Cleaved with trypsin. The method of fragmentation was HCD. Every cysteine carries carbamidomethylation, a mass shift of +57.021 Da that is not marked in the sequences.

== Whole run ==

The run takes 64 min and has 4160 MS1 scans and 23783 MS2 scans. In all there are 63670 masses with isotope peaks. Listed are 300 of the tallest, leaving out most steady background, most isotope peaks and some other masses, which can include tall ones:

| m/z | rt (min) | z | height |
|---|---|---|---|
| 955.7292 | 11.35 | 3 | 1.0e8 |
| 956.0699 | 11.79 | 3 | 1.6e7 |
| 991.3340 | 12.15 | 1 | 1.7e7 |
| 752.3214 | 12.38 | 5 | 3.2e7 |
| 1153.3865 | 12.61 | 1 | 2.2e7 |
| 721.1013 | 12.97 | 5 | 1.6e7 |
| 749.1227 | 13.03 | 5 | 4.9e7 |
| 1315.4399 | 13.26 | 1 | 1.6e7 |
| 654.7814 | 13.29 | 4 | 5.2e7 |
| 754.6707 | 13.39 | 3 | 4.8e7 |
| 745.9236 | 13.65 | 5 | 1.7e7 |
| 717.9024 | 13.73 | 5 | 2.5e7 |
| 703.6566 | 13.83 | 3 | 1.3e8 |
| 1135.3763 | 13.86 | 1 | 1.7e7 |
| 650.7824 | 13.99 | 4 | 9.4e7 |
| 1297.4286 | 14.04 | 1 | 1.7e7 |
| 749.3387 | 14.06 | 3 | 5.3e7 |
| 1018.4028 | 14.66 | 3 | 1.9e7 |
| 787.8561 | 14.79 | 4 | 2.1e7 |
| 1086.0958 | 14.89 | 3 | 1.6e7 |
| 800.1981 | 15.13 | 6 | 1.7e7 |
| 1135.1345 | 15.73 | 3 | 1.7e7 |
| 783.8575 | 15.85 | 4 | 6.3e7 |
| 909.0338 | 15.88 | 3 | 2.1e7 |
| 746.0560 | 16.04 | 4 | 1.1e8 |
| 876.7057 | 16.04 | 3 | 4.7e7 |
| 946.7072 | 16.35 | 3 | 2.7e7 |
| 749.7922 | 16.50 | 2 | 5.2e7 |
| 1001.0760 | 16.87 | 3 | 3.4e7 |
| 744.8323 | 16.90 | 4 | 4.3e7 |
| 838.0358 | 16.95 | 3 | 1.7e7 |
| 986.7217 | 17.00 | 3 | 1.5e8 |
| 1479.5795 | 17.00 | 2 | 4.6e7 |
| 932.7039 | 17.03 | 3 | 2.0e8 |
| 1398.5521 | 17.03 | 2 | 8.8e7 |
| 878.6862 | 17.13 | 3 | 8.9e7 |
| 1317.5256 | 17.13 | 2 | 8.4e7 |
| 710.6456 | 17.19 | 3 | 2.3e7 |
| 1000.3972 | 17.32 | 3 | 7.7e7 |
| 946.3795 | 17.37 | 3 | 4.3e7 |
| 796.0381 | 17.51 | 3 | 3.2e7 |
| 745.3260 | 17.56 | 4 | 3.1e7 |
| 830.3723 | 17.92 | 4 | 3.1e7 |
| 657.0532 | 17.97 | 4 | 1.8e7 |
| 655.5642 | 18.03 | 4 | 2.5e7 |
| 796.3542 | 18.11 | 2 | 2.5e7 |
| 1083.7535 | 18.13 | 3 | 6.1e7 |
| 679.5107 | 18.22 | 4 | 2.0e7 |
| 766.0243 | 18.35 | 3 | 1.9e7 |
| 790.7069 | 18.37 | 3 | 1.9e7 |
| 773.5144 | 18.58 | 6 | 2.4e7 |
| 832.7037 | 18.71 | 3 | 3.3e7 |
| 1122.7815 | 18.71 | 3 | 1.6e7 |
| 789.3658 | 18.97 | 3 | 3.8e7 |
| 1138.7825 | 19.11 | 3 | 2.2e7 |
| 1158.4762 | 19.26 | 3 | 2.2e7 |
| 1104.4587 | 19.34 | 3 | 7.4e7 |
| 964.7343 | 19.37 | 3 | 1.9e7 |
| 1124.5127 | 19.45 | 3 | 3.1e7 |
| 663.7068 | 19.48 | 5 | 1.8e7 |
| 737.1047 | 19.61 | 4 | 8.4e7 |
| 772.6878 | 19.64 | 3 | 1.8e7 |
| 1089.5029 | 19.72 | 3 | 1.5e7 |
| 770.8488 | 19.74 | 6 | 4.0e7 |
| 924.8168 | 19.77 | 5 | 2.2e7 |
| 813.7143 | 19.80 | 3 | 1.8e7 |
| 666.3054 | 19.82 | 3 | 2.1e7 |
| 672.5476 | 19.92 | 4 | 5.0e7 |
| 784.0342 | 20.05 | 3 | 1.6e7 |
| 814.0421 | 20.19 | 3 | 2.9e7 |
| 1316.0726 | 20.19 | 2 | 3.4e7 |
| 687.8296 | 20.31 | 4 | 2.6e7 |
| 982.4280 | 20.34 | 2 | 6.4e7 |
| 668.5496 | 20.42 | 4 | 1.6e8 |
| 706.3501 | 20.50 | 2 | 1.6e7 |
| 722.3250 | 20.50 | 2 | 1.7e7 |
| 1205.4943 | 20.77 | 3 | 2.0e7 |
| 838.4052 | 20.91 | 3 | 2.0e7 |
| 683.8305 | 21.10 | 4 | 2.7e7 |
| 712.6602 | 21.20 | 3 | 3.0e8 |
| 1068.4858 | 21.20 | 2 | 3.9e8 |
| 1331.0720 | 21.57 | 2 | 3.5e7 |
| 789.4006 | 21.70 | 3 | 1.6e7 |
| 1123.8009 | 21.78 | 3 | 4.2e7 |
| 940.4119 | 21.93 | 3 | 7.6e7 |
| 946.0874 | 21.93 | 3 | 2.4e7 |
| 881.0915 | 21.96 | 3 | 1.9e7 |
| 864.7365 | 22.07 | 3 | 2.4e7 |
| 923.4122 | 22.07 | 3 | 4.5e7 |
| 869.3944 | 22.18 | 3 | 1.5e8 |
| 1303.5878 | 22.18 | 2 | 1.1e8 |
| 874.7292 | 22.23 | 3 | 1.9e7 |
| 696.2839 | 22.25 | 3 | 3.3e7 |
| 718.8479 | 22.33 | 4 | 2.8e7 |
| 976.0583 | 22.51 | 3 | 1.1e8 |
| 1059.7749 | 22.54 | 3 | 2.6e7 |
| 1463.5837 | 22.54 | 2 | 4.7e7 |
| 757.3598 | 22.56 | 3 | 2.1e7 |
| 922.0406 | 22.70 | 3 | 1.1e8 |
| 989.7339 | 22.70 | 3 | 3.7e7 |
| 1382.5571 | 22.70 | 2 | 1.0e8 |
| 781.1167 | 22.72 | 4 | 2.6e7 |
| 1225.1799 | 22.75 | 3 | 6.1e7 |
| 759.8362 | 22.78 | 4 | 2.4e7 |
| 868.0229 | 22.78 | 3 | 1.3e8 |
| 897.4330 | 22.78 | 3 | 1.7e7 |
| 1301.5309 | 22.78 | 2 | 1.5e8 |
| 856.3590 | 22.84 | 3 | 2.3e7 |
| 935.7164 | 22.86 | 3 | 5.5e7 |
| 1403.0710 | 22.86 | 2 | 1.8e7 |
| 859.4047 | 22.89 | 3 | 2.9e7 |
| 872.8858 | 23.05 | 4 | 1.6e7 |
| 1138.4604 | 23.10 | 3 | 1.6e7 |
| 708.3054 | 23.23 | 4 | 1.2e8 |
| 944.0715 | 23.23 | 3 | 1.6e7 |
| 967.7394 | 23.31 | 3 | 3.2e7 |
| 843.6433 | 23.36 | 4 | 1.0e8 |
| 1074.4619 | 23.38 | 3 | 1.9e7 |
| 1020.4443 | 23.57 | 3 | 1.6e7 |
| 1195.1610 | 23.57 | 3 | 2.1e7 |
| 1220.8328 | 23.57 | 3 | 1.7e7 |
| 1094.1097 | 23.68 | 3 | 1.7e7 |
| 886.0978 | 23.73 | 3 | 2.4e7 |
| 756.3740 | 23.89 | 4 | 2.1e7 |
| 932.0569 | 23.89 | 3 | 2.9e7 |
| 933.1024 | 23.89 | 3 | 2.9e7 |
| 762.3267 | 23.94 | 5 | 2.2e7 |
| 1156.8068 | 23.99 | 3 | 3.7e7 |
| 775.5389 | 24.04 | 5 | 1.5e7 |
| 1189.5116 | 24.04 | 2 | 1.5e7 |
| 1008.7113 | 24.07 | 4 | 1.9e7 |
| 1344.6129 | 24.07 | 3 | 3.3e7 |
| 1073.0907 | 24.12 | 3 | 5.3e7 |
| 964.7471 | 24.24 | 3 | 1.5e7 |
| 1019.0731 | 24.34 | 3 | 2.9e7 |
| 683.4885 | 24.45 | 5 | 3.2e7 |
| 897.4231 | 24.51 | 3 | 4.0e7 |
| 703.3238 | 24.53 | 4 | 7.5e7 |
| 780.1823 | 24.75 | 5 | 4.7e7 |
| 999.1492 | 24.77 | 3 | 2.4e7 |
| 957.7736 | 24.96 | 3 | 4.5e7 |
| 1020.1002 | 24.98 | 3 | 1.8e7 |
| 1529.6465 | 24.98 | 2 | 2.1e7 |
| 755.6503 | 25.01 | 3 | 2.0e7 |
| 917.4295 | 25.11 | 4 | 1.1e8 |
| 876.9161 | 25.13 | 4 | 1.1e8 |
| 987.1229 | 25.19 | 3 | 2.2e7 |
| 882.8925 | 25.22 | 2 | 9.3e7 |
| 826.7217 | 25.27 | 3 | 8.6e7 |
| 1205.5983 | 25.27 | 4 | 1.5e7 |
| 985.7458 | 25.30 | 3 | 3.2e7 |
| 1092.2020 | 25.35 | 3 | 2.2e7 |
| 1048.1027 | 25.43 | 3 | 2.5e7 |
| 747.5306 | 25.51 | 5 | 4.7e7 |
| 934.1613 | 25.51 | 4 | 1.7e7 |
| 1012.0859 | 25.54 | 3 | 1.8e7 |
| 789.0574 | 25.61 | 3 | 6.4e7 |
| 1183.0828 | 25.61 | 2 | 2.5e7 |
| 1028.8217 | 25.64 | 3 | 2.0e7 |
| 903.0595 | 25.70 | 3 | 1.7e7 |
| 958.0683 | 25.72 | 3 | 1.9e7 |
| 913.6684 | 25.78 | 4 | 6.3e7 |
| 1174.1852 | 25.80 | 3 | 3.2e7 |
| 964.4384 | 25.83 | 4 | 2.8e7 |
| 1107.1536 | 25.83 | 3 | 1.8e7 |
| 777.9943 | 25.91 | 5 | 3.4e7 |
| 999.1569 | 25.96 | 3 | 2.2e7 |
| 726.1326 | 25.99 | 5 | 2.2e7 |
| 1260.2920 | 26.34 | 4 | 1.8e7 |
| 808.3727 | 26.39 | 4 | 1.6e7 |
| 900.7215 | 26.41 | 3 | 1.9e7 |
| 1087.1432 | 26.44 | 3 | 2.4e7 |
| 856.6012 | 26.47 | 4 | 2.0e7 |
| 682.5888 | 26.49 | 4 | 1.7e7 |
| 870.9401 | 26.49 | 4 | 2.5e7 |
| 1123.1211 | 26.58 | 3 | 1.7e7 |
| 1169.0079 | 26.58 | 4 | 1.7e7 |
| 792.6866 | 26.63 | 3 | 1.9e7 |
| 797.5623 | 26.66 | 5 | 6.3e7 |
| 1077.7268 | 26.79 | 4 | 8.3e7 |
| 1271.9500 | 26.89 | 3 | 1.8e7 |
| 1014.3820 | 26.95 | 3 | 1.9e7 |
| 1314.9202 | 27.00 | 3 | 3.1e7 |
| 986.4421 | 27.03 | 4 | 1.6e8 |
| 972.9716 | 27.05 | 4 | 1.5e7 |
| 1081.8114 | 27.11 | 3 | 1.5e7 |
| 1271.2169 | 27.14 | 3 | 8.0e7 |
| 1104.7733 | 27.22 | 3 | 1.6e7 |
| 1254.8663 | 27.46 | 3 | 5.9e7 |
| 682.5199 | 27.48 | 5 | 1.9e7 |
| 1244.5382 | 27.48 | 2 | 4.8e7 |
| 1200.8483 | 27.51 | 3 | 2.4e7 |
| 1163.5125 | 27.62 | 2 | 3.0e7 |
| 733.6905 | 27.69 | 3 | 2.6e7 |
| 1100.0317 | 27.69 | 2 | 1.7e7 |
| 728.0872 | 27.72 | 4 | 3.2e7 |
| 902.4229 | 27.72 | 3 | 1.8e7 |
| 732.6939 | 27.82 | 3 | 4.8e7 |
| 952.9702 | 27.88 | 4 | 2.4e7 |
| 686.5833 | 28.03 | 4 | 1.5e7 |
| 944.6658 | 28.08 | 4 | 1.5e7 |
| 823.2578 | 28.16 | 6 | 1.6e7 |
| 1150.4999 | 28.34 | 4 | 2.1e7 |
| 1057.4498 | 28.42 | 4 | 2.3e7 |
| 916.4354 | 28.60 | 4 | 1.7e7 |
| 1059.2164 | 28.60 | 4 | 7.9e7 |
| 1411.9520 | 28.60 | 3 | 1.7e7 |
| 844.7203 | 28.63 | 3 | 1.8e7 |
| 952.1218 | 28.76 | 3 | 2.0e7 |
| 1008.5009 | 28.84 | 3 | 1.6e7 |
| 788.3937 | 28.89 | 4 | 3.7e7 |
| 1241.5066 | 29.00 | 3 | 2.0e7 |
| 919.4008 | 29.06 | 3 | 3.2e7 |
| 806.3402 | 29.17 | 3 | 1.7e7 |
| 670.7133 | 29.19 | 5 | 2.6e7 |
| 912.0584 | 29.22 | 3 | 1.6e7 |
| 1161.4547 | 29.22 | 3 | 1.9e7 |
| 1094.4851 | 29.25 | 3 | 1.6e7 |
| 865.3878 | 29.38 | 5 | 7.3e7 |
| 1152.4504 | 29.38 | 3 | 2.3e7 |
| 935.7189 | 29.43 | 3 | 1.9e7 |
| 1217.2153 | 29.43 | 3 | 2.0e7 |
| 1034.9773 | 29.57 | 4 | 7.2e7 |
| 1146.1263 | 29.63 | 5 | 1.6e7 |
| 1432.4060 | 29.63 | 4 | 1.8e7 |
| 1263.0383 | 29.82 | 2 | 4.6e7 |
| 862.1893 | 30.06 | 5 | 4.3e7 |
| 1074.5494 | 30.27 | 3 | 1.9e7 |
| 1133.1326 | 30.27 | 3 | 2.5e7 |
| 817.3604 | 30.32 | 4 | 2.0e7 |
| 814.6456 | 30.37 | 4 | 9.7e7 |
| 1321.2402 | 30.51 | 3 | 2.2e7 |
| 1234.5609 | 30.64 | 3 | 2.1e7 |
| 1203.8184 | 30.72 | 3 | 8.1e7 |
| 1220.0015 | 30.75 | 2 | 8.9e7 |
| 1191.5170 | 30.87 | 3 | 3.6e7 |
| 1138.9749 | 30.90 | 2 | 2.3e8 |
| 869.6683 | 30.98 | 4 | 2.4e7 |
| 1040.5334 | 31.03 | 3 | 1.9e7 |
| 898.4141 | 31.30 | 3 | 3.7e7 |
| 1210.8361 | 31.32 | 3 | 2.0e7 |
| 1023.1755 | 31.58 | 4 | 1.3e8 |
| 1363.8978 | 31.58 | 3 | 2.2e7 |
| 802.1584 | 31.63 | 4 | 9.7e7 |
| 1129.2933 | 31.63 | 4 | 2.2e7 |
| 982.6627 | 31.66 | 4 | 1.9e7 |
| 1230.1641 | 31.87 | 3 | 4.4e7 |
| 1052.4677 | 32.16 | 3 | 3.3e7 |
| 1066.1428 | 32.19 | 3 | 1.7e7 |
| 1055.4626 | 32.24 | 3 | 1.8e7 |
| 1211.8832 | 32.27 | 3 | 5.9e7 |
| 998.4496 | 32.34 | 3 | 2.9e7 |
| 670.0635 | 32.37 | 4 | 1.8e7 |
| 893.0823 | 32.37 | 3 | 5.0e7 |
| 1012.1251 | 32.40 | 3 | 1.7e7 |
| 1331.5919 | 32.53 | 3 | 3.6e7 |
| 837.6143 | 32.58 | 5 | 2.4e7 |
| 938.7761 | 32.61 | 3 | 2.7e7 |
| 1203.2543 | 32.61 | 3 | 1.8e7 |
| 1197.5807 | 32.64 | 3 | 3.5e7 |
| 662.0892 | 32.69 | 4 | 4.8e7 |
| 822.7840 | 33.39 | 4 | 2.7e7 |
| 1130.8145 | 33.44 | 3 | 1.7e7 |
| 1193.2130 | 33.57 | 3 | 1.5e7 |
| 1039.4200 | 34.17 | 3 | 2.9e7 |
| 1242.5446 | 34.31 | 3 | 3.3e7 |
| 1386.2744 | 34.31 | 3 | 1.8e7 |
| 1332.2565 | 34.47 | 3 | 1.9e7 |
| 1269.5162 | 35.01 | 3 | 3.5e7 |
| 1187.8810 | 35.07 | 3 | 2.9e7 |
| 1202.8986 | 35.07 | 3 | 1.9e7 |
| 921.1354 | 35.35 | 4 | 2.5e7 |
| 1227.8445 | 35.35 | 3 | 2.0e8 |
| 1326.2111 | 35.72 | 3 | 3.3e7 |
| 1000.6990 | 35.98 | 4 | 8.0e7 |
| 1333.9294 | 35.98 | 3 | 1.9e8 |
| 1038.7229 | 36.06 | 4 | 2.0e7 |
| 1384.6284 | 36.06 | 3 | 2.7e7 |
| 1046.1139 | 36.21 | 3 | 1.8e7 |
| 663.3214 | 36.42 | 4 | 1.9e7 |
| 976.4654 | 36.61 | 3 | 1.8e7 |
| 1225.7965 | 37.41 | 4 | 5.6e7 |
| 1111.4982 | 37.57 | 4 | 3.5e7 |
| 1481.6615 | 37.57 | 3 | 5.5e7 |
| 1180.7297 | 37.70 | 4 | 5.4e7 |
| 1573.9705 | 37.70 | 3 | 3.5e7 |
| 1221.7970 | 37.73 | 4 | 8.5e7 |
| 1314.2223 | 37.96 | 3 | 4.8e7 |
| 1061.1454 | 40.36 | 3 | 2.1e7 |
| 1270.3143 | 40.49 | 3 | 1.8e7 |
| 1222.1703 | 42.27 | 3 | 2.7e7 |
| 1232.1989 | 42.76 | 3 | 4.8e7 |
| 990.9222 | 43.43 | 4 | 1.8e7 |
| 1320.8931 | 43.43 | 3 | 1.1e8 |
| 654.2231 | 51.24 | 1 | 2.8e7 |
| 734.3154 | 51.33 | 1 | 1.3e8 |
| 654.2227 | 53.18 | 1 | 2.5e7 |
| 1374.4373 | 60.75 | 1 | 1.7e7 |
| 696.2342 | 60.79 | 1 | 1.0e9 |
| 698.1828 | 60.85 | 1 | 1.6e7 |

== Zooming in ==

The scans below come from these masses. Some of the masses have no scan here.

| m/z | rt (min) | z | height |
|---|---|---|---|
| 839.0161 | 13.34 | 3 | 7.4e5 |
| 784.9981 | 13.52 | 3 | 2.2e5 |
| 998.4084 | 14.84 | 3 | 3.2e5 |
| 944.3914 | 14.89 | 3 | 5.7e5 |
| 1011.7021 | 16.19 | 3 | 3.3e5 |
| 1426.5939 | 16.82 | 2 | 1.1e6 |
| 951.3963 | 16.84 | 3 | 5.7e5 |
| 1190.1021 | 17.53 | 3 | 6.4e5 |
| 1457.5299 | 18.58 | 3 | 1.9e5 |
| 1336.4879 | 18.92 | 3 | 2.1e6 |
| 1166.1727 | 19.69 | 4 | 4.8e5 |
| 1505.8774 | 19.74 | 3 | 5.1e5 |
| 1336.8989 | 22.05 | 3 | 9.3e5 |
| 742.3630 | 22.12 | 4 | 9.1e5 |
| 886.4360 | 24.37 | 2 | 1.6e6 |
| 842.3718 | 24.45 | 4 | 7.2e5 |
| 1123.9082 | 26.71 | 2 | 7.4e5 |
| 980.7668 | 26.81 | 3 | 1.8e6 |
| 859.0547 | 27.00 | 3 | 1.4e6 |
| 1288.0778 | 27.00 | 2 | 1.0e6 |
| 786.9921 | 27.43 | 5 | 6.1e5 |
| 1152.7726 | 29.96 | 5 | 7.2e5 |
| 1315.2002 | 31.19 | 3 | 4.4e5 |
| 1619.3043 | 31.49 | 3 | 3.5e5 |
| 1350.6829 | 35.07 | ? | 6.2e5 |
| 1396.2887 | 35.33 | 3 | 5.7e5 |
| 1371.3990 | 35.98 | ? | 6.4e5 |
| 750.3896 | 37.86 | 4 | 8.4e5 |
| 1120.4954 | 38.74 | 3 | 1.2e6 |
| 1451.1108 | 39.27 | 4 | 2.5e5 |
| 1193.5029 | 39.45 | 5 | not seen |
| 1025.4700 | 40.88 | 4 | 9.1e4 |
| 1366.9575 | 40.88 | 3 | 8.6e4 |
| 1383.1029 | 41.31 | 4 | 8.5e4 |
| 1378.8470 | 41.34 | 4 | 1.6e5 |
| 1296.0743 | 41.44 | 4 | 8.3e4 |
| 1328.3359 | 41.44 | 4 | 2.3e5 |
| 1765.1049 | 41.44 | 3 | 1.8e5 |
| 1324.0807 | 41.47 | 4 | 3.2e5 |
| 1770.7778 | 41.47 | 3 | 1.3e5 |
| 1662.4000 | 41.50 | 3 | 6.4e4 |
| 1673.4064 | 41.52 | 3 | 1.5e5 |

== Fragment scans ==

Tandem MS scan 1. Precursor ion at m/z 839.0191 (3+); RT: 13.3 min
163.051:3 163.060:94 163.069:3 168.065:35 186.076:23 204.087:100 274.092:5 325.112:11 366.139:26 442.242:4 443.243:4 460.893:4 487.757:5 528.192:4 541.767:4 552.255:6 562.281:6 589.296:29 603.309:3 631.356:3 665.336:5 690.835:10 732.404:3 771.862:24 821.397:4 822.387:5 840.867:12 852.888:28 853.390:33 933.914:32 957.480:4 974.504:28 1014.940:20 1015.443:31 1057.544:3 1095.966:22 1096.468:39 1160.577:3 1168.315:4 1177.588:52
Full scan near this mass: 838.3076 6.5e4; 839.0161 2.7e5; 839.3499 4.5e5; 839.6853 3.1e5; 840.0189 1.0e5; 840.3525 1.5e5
What each peak is: y5 (631.356); y6 (732.404); b5 (552.255); b6 (665.336); ox HexNAc-2H2O (168.065); ox HexNAc-H2O (186.076); ox HexNAc (204.087); ox HexHexNAc (366.139); Y2+++ (460.893); Y0++ (487.757); ox Hex2HexNAc (528.192); Y1++ (589.296); Y2++ (690.835); Y3++ (771.862); Y4++ (852.888); Y5++ (933.914); Y0 (974.504); Y1 (1177.588); Y4++ isotope (853.390)
Proposed sequence: N(HexNAc2Hex7)QTHAIYK, strong, 90%

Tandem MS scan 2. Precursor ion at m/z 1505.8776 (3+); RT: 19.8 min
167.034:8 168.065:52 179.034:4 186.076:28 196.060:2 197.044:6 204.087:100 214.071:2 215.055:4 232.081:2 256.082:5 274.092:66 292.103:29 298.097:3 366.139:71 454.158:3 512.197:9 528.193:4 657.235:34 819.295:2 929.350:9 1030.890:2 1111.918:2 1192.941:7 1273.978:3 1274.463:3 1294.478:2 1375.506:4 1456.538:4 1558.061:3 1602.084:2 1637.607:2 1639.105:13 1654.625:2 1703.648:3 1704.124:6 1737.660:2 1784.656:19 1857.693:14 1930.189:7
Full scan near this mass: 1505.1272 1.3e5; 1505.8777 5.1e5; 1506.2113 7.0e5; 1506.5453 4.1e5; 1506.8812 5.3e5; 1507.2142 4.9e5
What each peak is: -
Proposed sequence: unassigned

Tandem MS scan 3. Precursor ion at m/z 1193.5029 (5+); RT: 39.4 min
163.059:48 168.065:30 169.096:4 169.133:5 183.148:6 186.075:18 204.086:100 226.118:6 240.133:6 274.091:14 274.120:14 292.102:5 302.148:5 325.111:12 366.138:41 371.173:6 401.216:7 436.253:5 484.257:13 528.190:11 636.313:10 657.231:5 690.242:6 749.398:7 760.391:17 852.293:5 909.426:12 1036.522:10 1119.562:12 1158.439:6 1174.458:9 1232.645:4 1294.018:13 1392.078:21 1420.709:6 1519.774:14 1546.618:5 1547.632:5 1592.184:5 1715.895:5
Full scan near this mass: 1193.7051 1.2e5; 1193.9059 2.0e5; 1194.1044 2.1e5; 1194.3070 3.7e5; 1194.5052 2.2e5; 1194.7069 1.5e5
What each peak is: -
Proposed sequence: no reliable match

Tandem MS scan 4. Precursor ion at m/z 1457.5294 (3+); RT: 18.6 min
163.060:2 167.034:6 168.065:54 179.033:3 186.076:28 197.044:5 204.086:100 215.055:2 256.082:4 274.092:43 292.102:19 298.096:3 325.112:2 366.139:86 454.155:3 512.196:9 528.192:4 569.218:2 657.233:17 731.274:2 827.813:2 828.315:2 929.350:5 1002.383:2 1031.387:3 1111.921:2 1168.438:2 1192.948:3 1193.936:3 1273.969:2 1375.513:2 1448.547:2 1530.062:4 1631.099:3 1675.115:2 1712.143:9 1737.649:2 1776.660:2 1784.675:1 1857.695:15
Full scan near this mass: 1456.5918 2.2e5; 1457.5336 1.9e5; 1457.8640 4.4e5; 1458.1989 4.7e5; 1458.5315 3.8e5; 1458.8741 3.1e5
What each peak is: -
Proposed sequence: unassigned

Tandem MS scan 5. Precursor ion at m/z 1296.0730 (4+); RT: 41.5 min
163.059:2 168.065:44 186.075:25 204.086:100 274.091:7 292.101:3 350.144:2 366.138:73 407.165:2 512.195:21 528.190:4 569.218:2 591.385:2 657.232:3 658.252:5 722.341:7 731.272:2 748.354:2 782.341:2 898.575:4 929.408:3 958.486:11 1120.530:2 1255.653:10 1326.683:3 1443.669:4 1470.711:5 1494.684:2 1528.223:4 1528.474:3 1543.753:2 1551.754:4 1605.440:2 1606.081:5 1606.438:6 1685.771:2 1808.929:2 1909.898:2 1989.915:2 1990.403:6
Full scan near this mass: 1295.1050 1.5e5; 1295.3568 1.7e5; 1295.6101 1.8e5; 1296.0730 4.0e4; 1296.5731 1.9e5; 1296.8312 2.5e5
What each peak is: y6 (748.354); y8 (958.486); y11 (1255.653); y12 (1326.683); y17 (1808.929); b7 (782.341); b8 (929.408); ox HexNAc-2H2O (168.065); ox HexNAc-H2O (186.075); ox HexNAc (204.086); ox HexHexNAc (366.138); ox HexHexNAcFuc (512.195); ox Hex2HexNAc (528.190); Y1++ (1470.711); Y1+Fuc++ (1543.753)
Proposed sequence: NPNNDQVFPNGTLAPSIPIWGGSWR plus an N-glycan near 2442 Da; its composition is open, taking the precursor as the M+2 isotope peak, strong, 90%

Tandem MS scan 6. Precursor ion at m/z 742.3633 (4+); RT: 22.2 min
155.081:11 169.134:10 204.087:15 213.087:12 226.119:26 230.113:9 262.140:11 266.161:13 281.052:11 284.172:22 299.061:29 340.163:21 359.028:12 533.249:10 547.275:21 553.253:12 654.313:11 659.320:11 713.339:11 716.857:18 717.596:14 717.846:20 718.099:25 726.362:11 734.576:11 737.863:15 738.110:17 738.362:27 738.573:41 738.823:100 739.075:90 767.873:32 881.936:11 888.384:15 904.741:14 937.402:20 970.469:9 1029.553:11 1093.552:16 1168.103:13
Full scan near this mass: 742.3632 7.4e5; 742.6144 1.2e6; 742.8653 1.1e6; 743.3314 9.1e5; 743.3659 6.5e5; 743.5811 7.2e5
What each peak is: y2 (284.172); y9 (1093.552); y9++ (547.275); y12++ (716.857); y26++++ (717.596); b15++ (767.873); y2-H2O (266.161); y9-CH4SO (1029.553); b13-H2O++ (659.320); a2 (169.134); prec-CH4SO++++ (726.362); prec-H2O++++ (737.863); prec-NH3++++ (738.110); int PQN (340.163); int PGNFH (553.253); y26++++ isotope (717.846); y26++++ 2nd isotope (718.099); prec-NH3++++ isotope (738.362)
Proposed sequence: VPGNFHVSTHSATAQPQNPDM(ox)THVIHK, weak, 60%

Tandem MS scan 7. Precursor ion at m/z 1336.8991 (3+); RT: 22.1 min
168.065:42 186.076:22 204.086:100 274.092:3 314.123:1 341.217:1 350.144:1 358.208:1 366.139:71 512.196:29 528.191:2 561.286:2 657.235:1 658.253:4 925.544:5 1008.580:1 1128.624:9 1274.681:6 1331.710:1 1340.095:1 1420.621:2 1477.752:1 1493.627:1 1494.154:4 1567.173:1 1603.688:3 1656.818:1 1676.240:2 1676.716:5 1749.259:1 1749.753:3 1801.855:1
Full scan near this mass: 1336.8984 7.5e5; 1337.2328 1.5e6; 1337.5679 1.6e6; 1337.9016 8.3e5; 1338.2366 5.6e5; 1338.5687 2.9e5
What each peak is: y3 (358.208); b3 (341.217); ox HexNAc-2H2O (168.065); ox HexNAc-H2O (186.076); ox HexNAc (204.086); ox NeuAc-H2O (274.092); ox HexHexNAc (366.139); ox HexHexNAcFuc (512.196); ox Hex2HexNAc (528.191); ox HexHexNAcNeuAc (657.235); Y0 (925.544); Y1 (1128.624); Y1+Fuc (1274.681); Y2 (1331.710); Y2+Fuc (1477.752)
Proposed sequence: LLNINPNK with an N-glycan of about 3082 Da, composition not settled, taking the precursor as the M+1 isotope peak, strong, 90%

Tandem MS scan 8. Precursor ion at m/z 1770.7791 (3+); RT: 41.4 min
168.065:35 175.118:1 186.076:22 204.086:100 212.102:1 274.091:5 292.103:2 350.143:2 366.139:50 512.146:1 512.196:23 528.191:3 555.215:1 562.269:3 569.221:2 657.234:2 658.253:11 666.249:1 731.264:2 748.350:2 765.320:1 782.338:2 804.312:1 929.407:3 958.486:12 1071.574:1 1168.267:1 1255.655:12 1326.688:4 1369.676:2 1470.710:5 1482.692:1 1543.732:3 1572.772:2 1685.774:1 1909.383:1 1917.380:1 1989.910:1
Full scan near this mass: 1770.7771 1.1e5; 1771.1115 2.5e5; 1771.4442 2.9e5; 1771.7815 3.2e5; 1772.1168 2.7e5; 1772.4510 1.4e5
What each peak is: y1 (175.118); y5 (562.269); y6 (748.350); y8 (958.486); y9 (1071.574); y11 (1255.655); y12 (1326.688); b2 (212.102); b5 (555.215); b7 (782.338); b8 (929.407); b14 (1482.692); b6-NH3 (666.249); b7-NH3 (765.320); ox HexNAc-2H2O (168.065); ox HexNAc-H2O (186.076); ox HexNAc (204.086); ox NeuAc-H2O (274.091); ox NeuAc (292.103); ox HexHexNAc (366.139); ox HexHexNAcFuc (512.196); ox Hex2HexNAc (528.191); ox HexHexNAcNeuAc (657.234); Y1++ (1470.710); Y1+Fuc++ (1543.732)
Proposed sequence: NPNNDQVFPNGTLAPSIPIWGGSWR carrying about 2571 Da of N-glycan of unsettled composition, taking the precursor as the M+2 isotope peak, strong, 90%

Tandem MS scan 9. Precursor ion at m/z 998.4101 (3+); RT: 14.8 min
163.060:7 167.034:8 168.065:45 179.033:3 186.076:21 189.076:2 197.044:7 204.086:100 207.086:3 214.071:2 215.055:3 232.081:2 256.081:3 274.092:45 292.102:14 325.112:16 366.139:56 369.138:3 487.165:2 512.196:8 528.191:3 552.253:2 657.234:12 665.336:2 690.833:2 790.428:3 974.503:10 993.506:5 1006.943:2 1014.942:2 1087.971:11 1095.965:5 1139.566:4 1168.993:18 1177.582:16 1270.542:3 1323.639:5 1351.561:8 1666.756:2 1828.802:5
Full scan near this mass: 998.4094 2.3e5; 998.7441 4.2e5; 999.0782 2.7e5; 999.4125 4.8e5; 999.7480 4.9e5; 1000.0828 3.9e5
What each peak is: b5 (552.253); b6 (665.336); ox HexNAc-2H2O (168.065); ox HexNAc-H2O (186.076); ox HexNAc (204.086); ox NeuAc-H2O (274.092); ox NeuAc (292.102); ox HexHexNAc (366.139); ox HexHexNAcFuc (512.196); ox Hex2HexNAc (528.191); ox HexHexNAcNeuAc (657.234); Y2++ (690.833); Y0 (974.503); Y1 (1177.582); Y1+Fuc (1323.639)
Proposed sequence: N(HexNAc3Hex6Fuc1NeuAc1)QTHAIYK, strong, 90%

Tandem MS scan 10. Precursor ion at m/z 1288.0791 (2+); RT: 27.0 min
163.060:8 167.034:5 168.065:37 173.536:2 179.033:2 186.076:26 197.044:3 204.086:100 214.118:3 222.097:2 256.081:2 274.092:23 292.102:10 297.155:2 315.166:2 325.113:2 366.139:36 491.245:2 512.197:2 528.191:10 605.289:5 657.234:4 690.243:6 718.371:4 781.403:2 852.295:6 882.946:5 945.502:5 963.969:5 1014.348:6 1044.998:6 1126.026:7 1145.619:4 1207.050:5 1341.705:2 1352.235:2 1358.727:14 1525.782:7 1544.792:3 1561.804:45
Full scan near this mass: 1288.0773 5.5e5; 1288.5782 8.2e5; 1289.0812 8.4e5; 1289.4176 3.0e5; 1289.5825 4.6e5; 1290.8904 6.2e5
What each peak is: y4 (491.245); y5 (605.289); y6 (718.371); y8 (945.502); y10 (1145.619); b2 (214.118); b3 (315.166); b3-H2O (297.155); ox HexNAc-2H2O (168.065); ox HexNAc-H2O (186.076); ox HexNAc (204.086); ox HexHexNAc (366.139); ox Hex2HexNAc (528.191); Y1++ (781.403); Y2++ (882.946); Y3++ (963.969); Y4++ (1044.998); Y5++ (1126.026); Y0 (1358.727); Y1 (1561.804)
Proposed sequence: NVTVNILNDQTK with an N-glycan of about 1216 Da, composition not settled, strong, 90%

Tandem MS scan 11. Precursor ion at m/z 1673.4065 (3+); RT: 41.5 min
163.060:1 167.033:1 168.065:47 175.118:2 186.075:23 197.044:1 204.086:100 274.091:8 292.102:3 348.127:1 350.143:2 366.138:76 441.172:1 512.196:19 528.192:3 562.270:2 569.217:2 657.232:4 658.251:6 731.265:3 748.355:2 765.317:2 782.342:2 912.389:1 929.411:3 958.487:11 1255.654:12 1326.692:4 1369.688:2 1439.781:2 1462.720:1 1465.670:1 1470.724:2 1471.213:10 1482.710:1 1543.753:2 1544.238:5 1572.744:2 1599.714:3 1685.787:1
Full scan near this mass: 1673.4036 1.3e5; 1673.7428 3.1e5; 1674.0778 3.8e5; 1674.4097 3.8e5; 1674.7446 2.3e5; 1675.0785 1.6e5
What each peak is: y1 (175.118); y5 (562.270); y6 (748.355); y8 (958.487); y11 (1255.654); y12 (1326.692); y13 (1439.781); b7 (782.342); b8 (929.411); b14 (1482.710); b7-NH3 (765.317); b8-NH3 (912.389); b14-NH3 (1465.670); ox HexNAc-2H2O (168.065); ox HexNAc-H2O (186.075); ox HexNAc (204.086); ox HexHexNAc (366.138); ox HexHexNAcFuc (512.196); ox Hex2HexNAc (528.192); Y1++ (1470.724); Y1+Fuc++ (1543.753); int PNND (441.172)
Proposed sequence: NPNNDQVFPNGTLAPSIPIWGGSWR with an N-glycan of about 2280 Da, composition not settled, taking the precursor as the M+1 isotope peak, strong, 90%

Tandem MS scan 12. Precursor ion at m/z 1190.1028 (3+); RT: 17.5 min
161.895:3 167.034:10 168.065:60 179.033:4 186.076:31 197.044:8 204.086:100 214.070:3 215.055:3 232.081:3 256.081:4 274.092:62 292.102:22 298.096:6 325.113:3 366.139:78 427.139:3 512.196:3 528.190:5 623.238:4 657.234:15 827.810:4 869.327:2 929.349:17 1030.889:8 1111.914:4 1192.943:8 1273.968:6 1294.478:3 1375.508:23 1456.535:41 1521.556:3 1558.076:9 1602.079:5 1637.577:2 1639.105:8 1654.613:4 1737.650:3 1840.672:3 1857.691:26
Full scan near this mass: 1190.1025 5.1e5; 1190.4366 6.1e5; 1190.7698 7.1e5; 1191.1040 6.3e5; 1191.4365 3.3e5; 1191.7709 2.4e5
What each peak is: y5 (623.238); b2 (298.096); b3 (427.139); b3++ (214.070); ox HexNAc-2H2O (168.065); ox HexNAc-H2O (186.076); ox HexNAc (204.086); ox NeuAc-H2O (274.092); ox NeuAc (292.102); ox HexHexNAc (366.139); ox Hex2HexNAc (528.190); ox HexHexNAcNeuAc (657.234); Y0++ (827.810); Y1++ (929.349); Y2++ (1030.889); Y3++ (1111.914); Y4++ (1192.943); Y5++ (1273.968); Y0 (1654.613); Y1 (1857.691)
Proposed sequence: CHEGNGTFECGACR carrying about 1914 Da of N-glycan of unsettled composition, strong, 90%

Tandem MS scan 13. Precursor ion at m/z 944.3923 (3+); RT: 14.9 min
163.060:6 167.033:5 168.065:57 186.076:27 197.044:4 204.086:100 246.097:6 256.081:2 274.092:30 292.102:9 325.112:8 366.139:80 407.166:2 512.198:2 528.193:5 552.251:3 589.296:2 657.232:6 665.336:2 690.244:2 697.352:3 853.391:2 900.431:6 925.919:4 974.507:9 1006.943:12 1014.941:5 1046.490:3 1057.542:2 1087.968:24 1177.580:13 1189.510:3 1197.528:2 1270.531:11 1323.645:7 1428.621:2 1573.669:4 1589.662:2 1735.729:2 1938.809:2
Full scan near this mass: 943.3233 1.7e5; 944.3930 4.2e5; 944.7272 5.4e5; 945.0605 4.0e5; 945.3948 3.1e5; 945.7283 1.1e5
What each peak is: b5 (552.251); b6 (665.336); ox HexNAc-2H2O (168.065); ox HexNAc-H2O (186.076); ox HexNAc (204.086); ox NeuAc-H2O (274.092); ox NeuAc (292.102); ox HexHexNAc (366.139); ox HexHexNAcFuc (512.198); ox Hex2HexNAc (528.193); Y1++ (589.296); ox HexHexNAcNeuAc (657.232); Y0 (974.507); Y1 (1177.580); Y1+Fuc (1323.645)
Proposed sequence: N(HexNAc3Hex5Fuc1NeuAc1)QTHAIYK, strong, 90%

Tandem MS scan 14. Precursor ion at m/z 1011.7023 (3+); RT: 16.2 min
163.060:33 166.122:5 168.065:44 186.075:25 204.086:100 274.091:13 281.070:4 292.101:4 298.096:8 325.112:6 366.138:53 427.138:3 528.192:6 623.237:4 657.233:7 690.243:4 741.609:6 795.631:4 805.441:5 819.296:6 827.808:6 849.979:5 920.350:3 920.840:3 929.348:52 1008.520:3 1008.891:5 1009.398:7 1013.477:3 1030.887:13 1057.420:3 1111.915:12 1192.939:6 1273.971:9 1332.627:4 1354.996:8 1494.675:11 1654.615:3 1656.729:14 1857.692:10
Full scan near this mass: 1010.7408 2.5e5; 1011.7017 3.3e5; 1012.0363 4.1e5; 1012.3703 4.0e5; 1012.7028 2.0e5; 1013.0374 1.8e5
What each peak is: y5 (623.237); y9 (1057.420); b2 (298.096); b3 (427.138); ox HexNAc-2H2O (168.065); ox HexNAc-H2O (186.075); ox HexNAc (204.086); ox HexHexNAc (366.138); ox Hex2HexNAc (528.192); Y3+++ (741.609); Y4+++ (795.631); Y0++ (827.808); Y1++ (929.348); Y2++ (1030.887); Y3++ (1111.915); Y4++ (1192.939); Y5++ (1273.971); Y0 (1654.615); Y1 (1857.692)
Proposed sequence: CHEGNGTFECGACR carrying about 1378 Da of N-glycan of unsettled composition, strong, 90%

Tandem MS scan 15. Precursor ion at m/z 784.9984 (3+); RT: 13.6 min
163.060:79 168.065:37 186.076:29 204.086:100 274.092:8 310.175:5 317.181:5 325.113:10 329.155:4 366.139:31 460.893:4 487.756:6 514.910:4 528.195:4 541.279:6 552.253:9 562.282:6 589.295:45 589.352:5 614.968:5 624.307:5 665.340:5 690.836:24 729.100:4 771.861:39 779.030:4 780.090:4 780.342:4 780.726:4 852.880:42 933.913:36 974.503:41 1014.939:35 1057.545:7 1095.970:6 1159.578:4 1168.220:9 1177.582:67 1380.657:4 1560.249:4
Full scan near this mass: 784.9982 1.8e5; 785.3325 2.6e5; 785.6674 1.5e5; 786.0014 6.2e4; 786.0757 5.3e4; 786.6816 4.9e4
What each peak is: y2 (310.175); b5 (552.253); b6 (665.340); ox HexNAc-2H2O (168.065); ox HexNAc-H2O (186.076); ox HexNAc (204.086); ox HexHexNAc (366.139); Y2+++ (460.893); Y0++ (487.756); Y3+++ (514.910); ox Hex2HexNAc (528.195); Y1++ (589.295); Y2++ (690.836); Y3++ (771.861); Y4++ (852.880); Y5++ (933.913); Y0 (974.503); Y1 (1177.582); Y2 (1380.657)
Proposed sequence: N(HexNAc2Hex6)QTHAIYK, strong, 90%

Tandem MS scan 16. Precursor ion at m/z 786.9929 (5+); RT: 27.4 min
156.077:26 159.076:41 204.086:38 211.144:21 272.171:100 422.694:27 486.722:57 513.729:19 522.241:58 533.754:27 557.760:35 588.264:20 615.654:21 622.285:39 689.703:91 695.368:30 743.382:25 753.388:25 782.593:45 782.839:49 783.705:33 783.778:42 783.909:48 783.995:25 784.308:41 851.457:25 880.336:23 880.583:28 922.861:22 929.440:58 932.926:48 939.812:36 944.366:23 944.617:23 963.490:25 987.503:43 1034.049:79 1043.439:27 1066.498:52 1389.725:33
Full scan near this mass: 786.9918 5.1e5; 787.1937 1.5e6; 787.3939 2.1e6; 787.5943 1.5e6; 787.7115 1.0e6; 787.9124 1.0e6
What each peak is: y2 (272.171); y7 (743.382); y9 (929.440); y10 (1066.498); y10++ (533.754); y13 (1389.725); y13++ (695.368); y20++ (1034.049); y20+++ (689.703); y28+++ (939.812); y29+++ (963.490); b5 (588.264); b7++ (422.694); b8++ (486.722); b9++ (522.241); b10++ (557.760); b18++ (932.926); b18+++ (622.285); b9-NH3++ (513.729); int AS (159.076); int PL (211.144)
Proposed sequence: GQHHQQQQAAGGSESHPVPPTAPLTPLLHGEGASQQPR, strong, 90%

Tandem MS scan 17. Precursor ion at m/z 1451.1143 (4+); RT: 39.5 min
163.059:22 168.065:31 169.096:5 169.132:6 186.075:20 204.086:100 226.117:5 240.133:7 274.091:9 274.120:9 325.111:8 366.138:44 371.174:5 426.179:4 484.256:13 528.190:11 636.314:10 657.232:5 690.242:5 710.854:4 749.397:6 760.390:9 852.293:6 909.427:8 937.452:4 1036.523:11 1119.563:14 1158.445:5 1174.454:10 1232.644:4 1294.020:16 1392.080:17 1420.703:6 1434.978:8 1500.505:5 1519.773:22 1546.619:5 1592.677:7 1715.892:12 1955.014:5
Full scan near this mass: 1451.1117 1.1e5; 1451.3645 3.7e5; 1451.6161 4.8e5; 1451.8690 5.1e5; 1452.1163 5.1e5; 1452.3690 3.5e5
What each peak is: -
Proposed sequence: no peptide assigned

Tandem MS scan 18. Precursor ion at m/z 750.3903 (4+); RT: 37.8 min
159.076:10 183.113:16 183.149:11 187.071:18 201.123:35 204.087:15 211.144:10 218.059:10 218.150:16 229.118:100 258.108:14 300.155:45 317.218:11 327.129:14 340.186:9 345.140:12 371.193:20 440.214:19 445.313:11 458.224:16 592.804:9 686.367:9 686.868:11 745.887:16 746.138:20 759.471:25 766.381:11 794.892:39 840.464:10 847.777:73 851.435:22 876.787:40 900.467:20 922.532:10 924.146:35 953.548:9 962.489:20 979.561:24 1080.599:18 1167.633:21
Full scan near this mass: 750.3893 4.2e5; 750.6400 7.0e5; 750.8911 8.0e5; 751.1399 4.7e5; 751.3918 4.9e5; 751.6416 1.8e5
What each peak is: y2 (218.150); y3 (317.218); y4 (445.313); y8 (759.471); y9 (922.532); y10 (979.561); y11 (1080.599); y12 (1167.633); y14++ (686.367); y15++ (766.381); y16++ (794.892); y17++ (851.435); y24+++ (847.777); y25+++ (876.787); y26+++ (900.467); y27+++ (924.146); y28+++ (962.489); b2 (229.118); b3 (300.155); b4 (371.193); b5 (458.224); b11++ (592.804); b5-H2O (440.214); a2 (201.123); prec-H2O++++ (745.887); prec-NH3++++ (746.138); int AS (159.076); int PL-CO (183.149); int DA (187.071); int PL (211.144); int GC (218.059); int DAA (258.108); int PLE (340.186); int DAAS (345.140); y14++ isotope (686.868)
Proposed sequence: IDAASPLEKVCLIGCGFSTGYGSAVKVAK, very strong, 99%

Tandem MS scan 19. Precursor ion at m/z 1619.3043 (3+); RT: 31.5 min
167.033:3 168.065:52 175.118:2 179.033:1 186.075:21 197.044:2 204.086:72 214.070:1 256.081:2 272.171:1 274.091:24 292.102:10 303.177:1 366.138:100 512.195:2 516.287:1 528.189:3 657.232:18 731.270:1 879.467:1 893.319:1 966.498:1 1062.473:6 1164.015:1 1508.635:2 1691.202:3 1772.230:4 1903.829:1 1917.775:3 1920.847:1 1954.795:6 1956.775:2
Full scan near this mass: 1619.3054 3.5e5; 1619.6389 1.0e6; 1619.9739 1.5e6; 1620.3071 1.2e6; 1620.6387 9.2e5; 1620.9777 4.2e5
What each peak is: y1 (175.118); y2 (303.177); y4 (516.287); y7 (879.467); y8 (966.498); ox HexNAc-2H2O (168.065); ox HexNAc-H2O (186.075); ox HexNAc (204.086); ox NeuAc-H2O (274.091); ox NeuAc (292.102); ox HexHexNAc (366.138); ox Hex2HexNAc (528.189); ox HexHexNAcNeuAc (657.232); Y1++ (1062.473); Y2++ (1164.015); Y0 (1920.847)
Proposed sequence: QNQCFYNSSYLNVQR carrying about 2935 Da of N-glycan of unsettled composition, strong, 90%

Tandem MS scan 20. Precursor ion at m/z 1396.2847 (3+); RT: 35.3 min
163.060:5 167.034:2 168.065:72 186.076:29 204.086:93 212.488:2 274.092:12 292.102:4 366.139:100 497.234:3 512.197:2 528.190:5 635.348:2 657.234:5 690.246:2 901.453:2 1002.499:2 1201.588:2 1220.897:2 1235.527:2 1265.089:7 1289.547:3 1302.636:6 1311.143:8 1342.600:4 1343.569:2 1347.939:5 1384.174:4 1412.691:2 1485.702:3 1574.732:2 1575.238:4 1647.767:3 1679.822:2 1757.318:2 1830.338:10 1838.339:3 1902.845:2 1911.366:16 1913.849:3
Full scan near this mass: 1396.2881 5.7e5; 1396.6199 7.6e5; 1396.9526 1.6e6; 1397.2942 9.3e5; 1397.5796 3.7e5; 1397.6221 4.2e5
What each peak is: -
Proposed sequence: not identified

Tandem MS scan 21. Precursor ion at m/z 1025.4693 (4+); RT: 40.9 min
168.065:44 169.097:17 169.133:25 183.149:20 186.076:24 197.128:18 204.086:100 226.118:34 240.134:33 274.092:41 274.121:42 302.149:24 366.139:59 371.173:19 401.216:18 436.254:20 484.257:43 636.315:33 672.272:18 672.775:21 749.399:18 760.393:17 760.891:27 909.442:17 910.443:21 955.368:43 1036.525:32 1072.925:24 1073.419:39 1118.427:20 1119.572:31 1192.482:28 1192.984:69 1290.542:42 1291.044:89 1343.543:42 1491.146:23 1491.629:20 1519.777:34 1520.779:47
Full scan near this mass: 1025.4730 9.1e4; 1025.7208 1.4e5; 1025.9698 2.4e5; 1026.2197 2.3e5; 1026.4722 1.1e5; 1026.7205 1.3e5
What each peak is: y8 (955.368); y9 (1118.427); y11 (1343.543); y11++ (672.272); y18++ (1072.925); y21++ (1192.482); y23++ (1290.542); b2 (274.121); b3 (371.173); b4 (484.257); b7 (749.399); b10 (1119.572); b14 (1519.777); int PAA (240.134); int PGF (302.149); int PGFV (401.216); int PVPAA (436.254); int PLPPAC (636.315); y11++ isotope (672.775); y18++ isotope (1073.419); y21++ isotope (1192.984); y23++ isotope (1291.044); b14 isotope (1520.779)
Proposed sequence: LCPLPPACPLPGFVPVPAAPQAGQCCPQYSCACNTSR, strong, 90%

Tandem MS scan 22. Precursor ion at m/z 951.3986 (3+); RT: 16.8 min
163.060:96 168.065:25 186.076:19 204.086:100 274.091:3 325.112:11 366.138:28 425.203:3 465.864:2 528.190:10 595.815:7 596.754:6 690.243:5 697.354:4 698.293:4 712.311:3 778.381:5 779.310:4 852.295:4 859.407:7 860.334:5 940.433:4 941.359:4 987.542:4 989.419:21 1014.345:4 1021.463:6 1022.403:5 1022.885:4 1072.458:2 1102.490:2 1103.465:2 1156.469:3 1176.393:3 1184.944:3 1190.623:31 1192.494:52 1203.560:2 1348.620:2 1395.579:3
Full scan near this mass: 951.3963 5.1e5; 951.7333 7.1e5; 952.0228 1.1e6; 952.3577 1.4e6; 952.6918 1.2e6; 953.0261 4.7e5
What each peak is: -
Proposed sequence: no confident match

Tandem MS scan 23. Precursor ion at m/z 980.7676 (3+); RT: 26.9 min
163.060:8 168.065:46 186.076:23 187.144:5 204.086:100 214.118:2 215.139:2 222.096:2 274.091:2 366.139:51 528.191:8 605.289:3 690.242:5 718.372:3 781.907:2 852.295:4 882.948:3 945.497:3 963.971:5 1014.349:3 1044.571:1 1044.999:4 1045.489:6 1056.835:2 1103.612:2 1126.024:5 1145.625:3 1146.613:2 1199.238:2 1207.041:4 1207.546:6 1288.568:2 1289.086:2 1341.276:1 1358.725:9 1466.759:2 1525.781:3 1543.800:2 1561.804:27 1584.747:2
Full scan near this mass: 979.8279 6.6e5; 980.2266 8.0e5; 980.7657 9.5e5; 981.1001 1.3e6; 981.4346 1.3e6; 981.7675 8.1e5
What each peak is: y5 (605.289); y6 (718.372); y8 (945.497); y9 (1044.571); y10 (1145.625); b2 (214.118); ox HexNAc-2H2O (168.065); ox HexNAc-H2O (186.076); ox HexNAc (204.086); ox HexHexNAc (366.139); ox Hex2HexNAc (528.191); Y2++ (882.948); Y3++ (963.971); Y4++ (1044.999); Y5++ (1126.024); Y0 (1358.725); Y1 (1561.804)
Proposed sequence: N(HexNAc3Hex6)VTVNILNDQTK, strong, 90%

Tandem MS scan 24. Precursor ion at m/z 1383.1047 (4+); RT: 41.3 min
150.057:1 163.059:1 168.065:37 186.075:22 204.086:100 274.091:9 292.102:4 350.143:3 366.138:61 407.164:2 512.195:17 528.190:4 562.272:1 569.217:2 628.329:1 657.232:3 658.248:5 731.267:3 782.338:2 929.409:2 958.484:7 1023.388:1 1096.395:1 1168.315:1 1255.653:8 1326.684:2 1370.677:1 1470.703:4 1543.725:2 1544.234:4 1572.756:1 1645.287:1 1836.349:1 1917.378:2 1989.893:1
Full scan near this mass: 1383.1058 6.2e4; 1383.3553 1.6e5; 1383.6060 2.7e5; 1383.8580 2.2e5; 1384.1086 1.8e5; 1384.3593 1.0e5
What each peak is: y5 (562.272); y8 (958.484); y11 (1255.653); y11++ (628.329); y12 (1326.684); b7 (782.338); b8 (929.409); ox HexNAc-2H2O (168.065); ox HexNAc-H2O (186.075); ox HexNAc (204.086); ox HexHexNAc (366.138); ox HexHexNAcFuc (512.195); ox Hex2HexNAc (528.190); Y1++ (1470.703); Y1+Fuc++ (1543.725); Y2+Fuc++ (1645.287); Y1+Fuc++ isotope (1544.234)
Proposed sequence: NPNNDQVFPNGTLAPSIPIWGGSWR plus an N-glycan near 2791 Da; its composition is open, taking the precursor as the M+1 isotope peak, strong, 90%

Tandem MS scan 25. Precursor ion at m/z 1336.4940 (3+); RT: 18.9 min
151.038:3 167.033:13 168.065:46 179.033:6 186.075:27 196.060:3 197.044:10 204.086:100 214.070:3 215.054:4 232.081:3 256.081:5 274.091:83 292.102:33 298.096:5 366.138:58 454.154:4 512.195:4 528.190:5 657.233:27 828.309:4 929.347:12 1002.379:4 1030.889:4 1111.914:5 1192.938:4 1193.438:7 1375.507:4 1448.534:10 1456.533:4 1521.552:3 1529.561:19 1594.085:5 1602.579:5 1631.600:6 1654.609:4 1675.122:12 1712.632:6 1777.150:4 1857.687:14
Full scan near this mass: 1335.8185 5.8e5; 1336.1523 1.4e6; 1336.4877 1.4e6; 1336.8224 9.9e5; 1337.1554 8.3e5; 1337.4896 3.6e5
What each peak is: -
Proposed sequence: not identified

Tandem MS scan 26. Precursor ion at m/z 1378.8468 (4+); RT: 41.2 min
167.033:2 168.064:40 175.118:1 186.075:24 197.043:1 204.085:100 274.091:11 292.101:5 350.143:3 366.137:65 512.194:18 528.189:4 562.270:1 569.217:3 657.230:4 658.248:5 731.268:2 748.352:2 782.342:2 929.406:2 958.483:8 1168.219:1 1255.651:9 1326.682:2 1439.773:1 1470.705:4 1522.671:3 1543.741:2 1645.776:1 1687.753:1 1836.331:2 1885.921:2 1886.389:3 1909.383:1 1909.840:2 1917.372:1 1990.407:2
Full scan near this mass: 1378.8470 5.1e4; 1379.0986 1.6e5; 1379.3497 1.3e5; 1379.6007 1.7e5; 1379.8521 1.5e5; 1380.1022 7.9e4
What each peak is: y1 (175.118); y5 (562.270); y6 (748.352); y8 (958.483); y11 (1255.651); y12 (1326.682); y13 (1439.773); b7 (782.342); b8 (929.406); ox HexNAc-2H2O (168.064); ox HexNAc-H2O (186.075); ox HexNAc (204.085); ox NeuAc-H2O (274.091); ox NeuAc (292.101); ox HexHexNAc (366.137); ox HexHexNAcFuc (512.194); ox Hex2HexNAc (528.189); ox HexHexNAcNeuAc (657.230); Y1++ (1470.705); Y1+Fuc++ (1543.741)
Proposed sequence: NPNNDQVFPNGTLAPSIPIWGGSWR plus an N-glycan near 2774 Da; its composition is open, taking the precursor as the M+1 isotope peak, strong, 90%

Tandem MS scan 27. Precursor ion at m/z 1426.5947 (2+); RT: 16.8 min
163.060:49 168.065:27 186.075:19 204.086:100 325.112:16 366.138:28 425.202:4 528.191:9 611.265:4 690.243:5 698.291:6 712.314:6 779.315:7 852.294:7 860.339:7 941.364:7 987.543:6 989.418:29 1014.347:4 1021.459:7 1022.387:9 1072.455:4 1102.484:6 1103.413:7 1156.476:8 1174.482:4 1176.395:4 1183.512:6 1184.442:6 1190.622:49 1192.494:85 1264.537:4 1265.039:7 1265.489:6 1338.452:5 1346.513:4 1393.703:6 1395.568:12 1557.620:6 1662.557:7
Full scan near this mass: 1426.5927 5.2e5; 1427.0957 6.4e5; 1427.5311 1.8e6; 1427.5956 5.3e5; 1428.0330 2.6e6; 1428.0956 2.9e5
What each peak is: -
Proposed sequence: no confident match

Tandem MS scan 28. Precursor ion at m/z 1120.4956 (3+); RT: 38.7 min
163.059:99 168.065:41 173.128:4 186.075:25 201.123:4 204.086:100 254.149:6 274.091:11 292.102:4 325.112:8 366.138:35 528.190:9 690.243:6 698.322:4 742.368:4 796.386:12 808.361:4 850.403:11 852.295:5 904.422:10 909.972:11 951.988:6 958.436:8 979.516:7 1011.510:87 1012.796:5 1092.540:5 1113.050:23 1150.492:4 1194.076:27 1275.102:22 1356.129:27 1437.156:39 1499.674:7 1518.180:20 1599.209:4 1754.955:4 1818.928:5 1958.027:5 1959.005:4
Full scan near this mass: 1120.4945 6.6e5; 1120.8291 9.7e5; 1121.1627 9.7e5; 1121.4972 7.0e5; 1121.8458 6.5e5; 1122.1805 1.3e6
What each peak is: -
Proposed sequence: unidentified

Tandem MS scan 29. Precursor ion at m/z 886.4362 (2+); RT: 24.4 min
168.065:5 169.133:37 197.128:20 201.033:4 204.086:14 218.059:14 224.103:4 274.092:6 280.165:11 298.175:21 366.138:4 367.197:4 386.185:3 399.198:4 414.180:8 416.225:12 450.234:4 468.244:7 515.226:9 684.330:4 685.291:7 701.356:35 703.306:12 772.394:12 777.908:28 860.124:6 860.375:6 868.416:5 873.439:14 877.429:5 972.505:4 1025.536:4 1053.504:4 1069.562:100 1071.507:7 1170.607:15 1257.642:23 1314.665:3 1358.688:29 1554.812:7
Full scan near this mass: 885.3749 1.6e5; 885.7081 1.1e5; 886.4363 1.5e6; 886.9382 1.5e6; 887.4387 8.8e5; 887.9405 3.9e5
What each peak is: y4 (416.225); y7 (701.356); y8 (772.394); y9 (873.439); y10 (972.505); y11 (1069.562); y12 (1170.607); y13 (1257.642); y14 (1358.688); y16 (1554.812); y16++ (777.908); b2 (218.059); b4 (414.180); b5 (515.226); b7 (703.306); b11 (1071.507); y4-NH3 (399.198); y7-NH3 (684.330); b7-H2O (685.291); b11-H2O (1053.504); a4 (386.185); prec-H2O++ (877.429); int PV-CO (169.133); int PV (197.128); int PVT-H2O (280.165); int PVT (298.175)
Proposed sequence: GCPVTSTPVTAPSTPSGR, very strong, 99%

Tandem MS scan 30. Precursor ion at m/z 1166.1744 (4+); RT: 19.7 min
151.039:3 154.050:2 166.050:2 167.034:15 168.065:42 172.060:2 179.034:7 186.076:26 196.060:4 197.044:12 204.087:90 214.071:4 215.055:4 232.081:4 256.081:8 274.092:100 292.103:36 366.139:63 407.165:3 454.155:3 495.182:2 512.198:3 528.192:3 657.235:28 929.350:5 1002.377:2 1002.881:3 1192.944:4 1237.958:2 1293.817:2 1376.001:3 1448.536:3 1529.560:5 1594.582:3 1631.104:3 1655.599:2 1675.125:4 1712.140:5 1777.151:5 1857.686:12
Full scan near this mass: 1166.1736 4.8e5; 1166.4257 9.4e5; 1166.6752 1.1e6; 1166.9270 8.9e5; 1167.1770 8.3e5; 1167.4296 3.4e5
What each peak is: -
Proposed sequence: unassigned

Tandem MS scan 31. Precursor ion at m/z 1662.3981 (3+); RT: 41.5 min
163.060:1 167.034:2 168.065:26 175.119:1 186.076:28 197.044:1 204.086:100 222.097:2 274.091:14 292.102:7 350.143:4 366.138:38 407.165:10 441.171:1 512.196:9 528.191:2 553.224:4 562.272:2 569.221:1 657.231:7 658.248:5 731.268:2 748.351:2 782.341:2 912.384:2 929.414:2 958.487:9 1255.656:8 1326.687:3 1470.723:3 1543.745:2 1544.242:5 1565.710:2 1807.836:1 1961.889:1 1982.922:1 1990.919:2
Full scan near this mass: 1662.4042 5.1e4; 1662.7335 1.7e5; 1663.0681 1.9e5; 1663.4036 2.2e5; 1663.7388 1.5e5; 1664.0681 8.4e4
What each peak is: y1 (175.119); y5 (562.272); y6 (748.351); y8 (958.487); y11 (1255.656); y12 (1326.687); b7 (782.341); b8 (929.414); b8-NH3 (912.384); ox HexNAc-2H2O (168.065); ox HexNAc-H2O (186.076); ox HexNAc (204.086); ox NeuAc-H2O (274.091); ox NeuAc (292.102); ox HexHexNAc (366.138); ox HexHexNAcFuc (512.196); ox Hex2HexNAc (528.191); ox HexHexNAcNeuAc (657.231); Y1++ (1470.723); Y1+Fuc++ (1543.745); int PNND (441.171); Y1+Fuc++ isotope (1544.242)
Proposed sequence: NPNNDQVFPNGTLAPSIPIWGGSWR with an N-glycan of about 2247 Da, composition not settled, taking the precursor as the M+1 isotope peak, strong, 90%

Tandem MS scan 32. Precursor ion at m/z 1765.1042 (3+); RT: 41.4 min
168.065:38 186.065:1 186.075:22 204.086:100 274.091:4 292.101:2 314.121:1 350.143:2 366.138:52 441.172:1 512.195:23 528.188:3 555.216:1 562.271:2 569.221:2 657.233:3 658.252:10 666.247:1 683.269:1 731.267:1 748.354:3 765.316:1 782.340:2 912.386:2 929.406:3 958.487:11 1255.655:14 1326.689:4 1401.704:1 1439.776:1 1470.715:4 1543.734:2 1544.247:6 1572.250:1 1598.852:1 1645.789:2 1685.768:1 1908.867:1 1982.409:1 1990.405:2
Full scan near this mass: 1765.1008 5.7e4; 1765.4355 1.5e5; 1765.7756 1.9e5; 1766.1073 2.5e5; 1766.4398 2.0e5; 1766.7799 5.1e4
What each peak is: y5 (562.271); y6 (748.354); y8 (958.487); y11 (1255.655); y12 (1326.689); y13 (1439.776); b5 (555.216); b6 (683.269); b7 (782.340); b8 (929.406); b6-NH3 (666.247); b7-NH3 (765.316); b8-NH3 (912.386); ox HexNAc-2H2O (168.065); ox HexNAc-H2O (186.075); ox HexNAc (204.086); ox NeuAc-H2O (274.091); ox NeuAc (292.101); ox HexHexNAc (366.138); ox HexHexNAcFuc (512.195); ox Hex2HexNAc (528.188); ox HexHexNAcNeuAc (657.233); Y1++ (1470.715); Y1+Fuc++ (1543.734); Y2++ (1572.250); int PNND (441.172); Y1+Fuc++ isotope (1544.247)
Proposed sequence: NPNNDQVFPN(HexNAc5Hex5Fuc1NeuAc2)GTLAPSIPIWGGSWR selected as M+2, strong, 90%

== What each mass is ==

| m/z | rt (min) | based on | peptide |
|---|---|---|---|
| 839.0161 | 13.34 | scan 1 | N(HexNAc2Hex7)QTHAIYK |
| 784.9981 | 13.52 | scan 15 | N(HexNAc2Hex6)QTHAIYK |
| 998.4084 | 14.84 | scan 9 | N(HexNAc3Hex6Fuc1NeuAc1)QTHAIYK |
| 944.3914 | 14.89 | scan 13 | N(HexNAc3Hex5Fuc1NeuAc1)QTHAIYK |
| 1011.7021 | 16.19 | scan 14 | CHEGNGTFECGACR carrying about 1378 Da of N-glycan of unsettled composition |
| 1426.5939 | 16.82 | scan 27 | unassigned |
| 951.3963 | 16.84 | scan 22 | unassigned |
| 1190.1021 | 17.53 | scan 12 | CHEGNGTFECGACR carrying about 1914 Da of N-glycan of unsettled composition |
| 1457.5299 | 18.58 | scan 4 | unassigned |
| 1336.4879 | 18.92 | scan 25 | unassigned |
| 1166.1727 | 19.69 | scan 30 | unassigned |
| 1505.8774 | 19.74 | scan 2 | unassigned |
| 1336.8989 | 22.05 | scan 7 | LLNINPNK with an N-glycan of about 3082 Da, composition not settled, taking the precursor as the M+1 isotope peak |
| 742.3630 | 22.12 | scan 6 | VPGNFHVSTHSATAQPQNPDM(ox)THVIHK (uncertain) |
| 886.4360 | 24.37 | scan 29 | GCPVTSTPVTAPSTPSGR |
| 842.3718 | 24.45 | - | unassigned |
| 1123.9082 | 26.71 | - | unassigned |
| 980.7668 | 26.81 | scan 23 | N(HexNAc3Hex6)VTVNILNDQTK |
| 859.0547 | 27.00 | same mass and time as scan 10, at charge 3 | NVTVNILNDQTK carrying about 1216 Da of N-glycan of unsettled composition |
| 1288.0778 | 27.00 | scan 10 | NVTVNILNDQTK plus an N-glycan near 1216 Da; its composition is open |
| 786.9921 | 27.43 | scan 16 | GQHHQQQQAAGGSESHPVPPTAPLTPLLHGEGASQQPR |
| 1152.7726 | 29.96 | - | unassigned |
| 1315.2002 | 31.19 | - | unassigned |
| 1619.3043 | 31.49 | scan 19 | QNQCFYNSSYLNVQR, glycosylated (about 2935 Da of glycan, composition uncertain) |
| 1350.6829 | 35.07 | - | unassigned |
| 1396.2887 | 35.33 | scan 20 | unassigned |
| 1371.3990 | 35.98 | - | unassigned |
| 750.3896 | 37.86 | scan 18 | IDAASPLEKVCLIGCGFSTGYGSAVKVAK |
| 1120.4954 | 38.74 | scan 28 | unassigned |
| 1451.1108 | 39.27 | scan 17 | unassigned |
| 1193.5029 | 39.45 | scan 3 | unassigned |
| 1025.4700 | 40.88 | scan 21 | LCPLPPACPLPGFVPVPAAPQAGQCCPQYSCACNTSR |
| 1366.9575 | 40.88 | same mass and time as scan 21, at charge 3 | LCPLPPACPLPGFVPVPAAPQAGQCCPQYSCACNTSR |
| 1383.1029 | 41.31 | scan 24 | NPNNDQVFPNGTLAPSIPIWGGSWR, glycosylated (about 2791 Da of glycan, composition uncertain), taking the precursor as the M+1 isotope peak |
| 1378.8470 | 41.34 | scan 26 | NPNNDQVFPNGTLAPSIPIWGGSWR, glycosylated (about 2774 Da of glycan, composition uncertain), taking the precursor as the M+1 isotope peak |
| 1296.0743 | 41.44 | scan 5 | NPNNDQVFPNGTLAPSIPIWGGSWR plus an N-glycan near 2442 Da; its composition is open, taking the precursor as the M+2 isotope peak |
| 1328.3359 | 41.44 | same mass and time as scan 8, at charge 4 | NPNNDQVFPNGTLAPSIPIWGGSWR, glycosylated (about 2571 Da of glycan, composition uncertain), taking the precursor as the M+2 isotope peak |
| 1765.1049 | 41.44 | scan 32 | NPNNDQVFPN(HexNAc5Hex5Fuc1NeuAc2)GTLAPSIPIWGGSWR selected as M+2 |
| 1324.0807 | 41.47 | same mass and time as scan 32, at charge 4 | NPNNDQVFPN(HexNAc5Hex5Fuc1NeuAc2)GTLAPSIPIWGGSWR selected as M+2 |
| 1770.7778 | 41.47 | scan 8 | NPNNDQVFPNGTLAPSIPIWGGSWR plus an N-glycan near 2571 Da; its composition is open, taking the precursor as the M+2 isotope peak |
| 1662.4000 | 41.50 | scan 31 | NPNNDQVFPNGTLAPSIPIWGGSWR carrying about 2247 Da of N-glycan of unsettled composition, taking the precursor as the M+1 isotope peak |
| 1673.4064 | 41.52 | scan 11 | NPNNDQVFPNGTLAPSIPIWGGSWR plus an N-glycan near 2280 Da; its composition is open, taking the precursor as the M+1 isotope peak |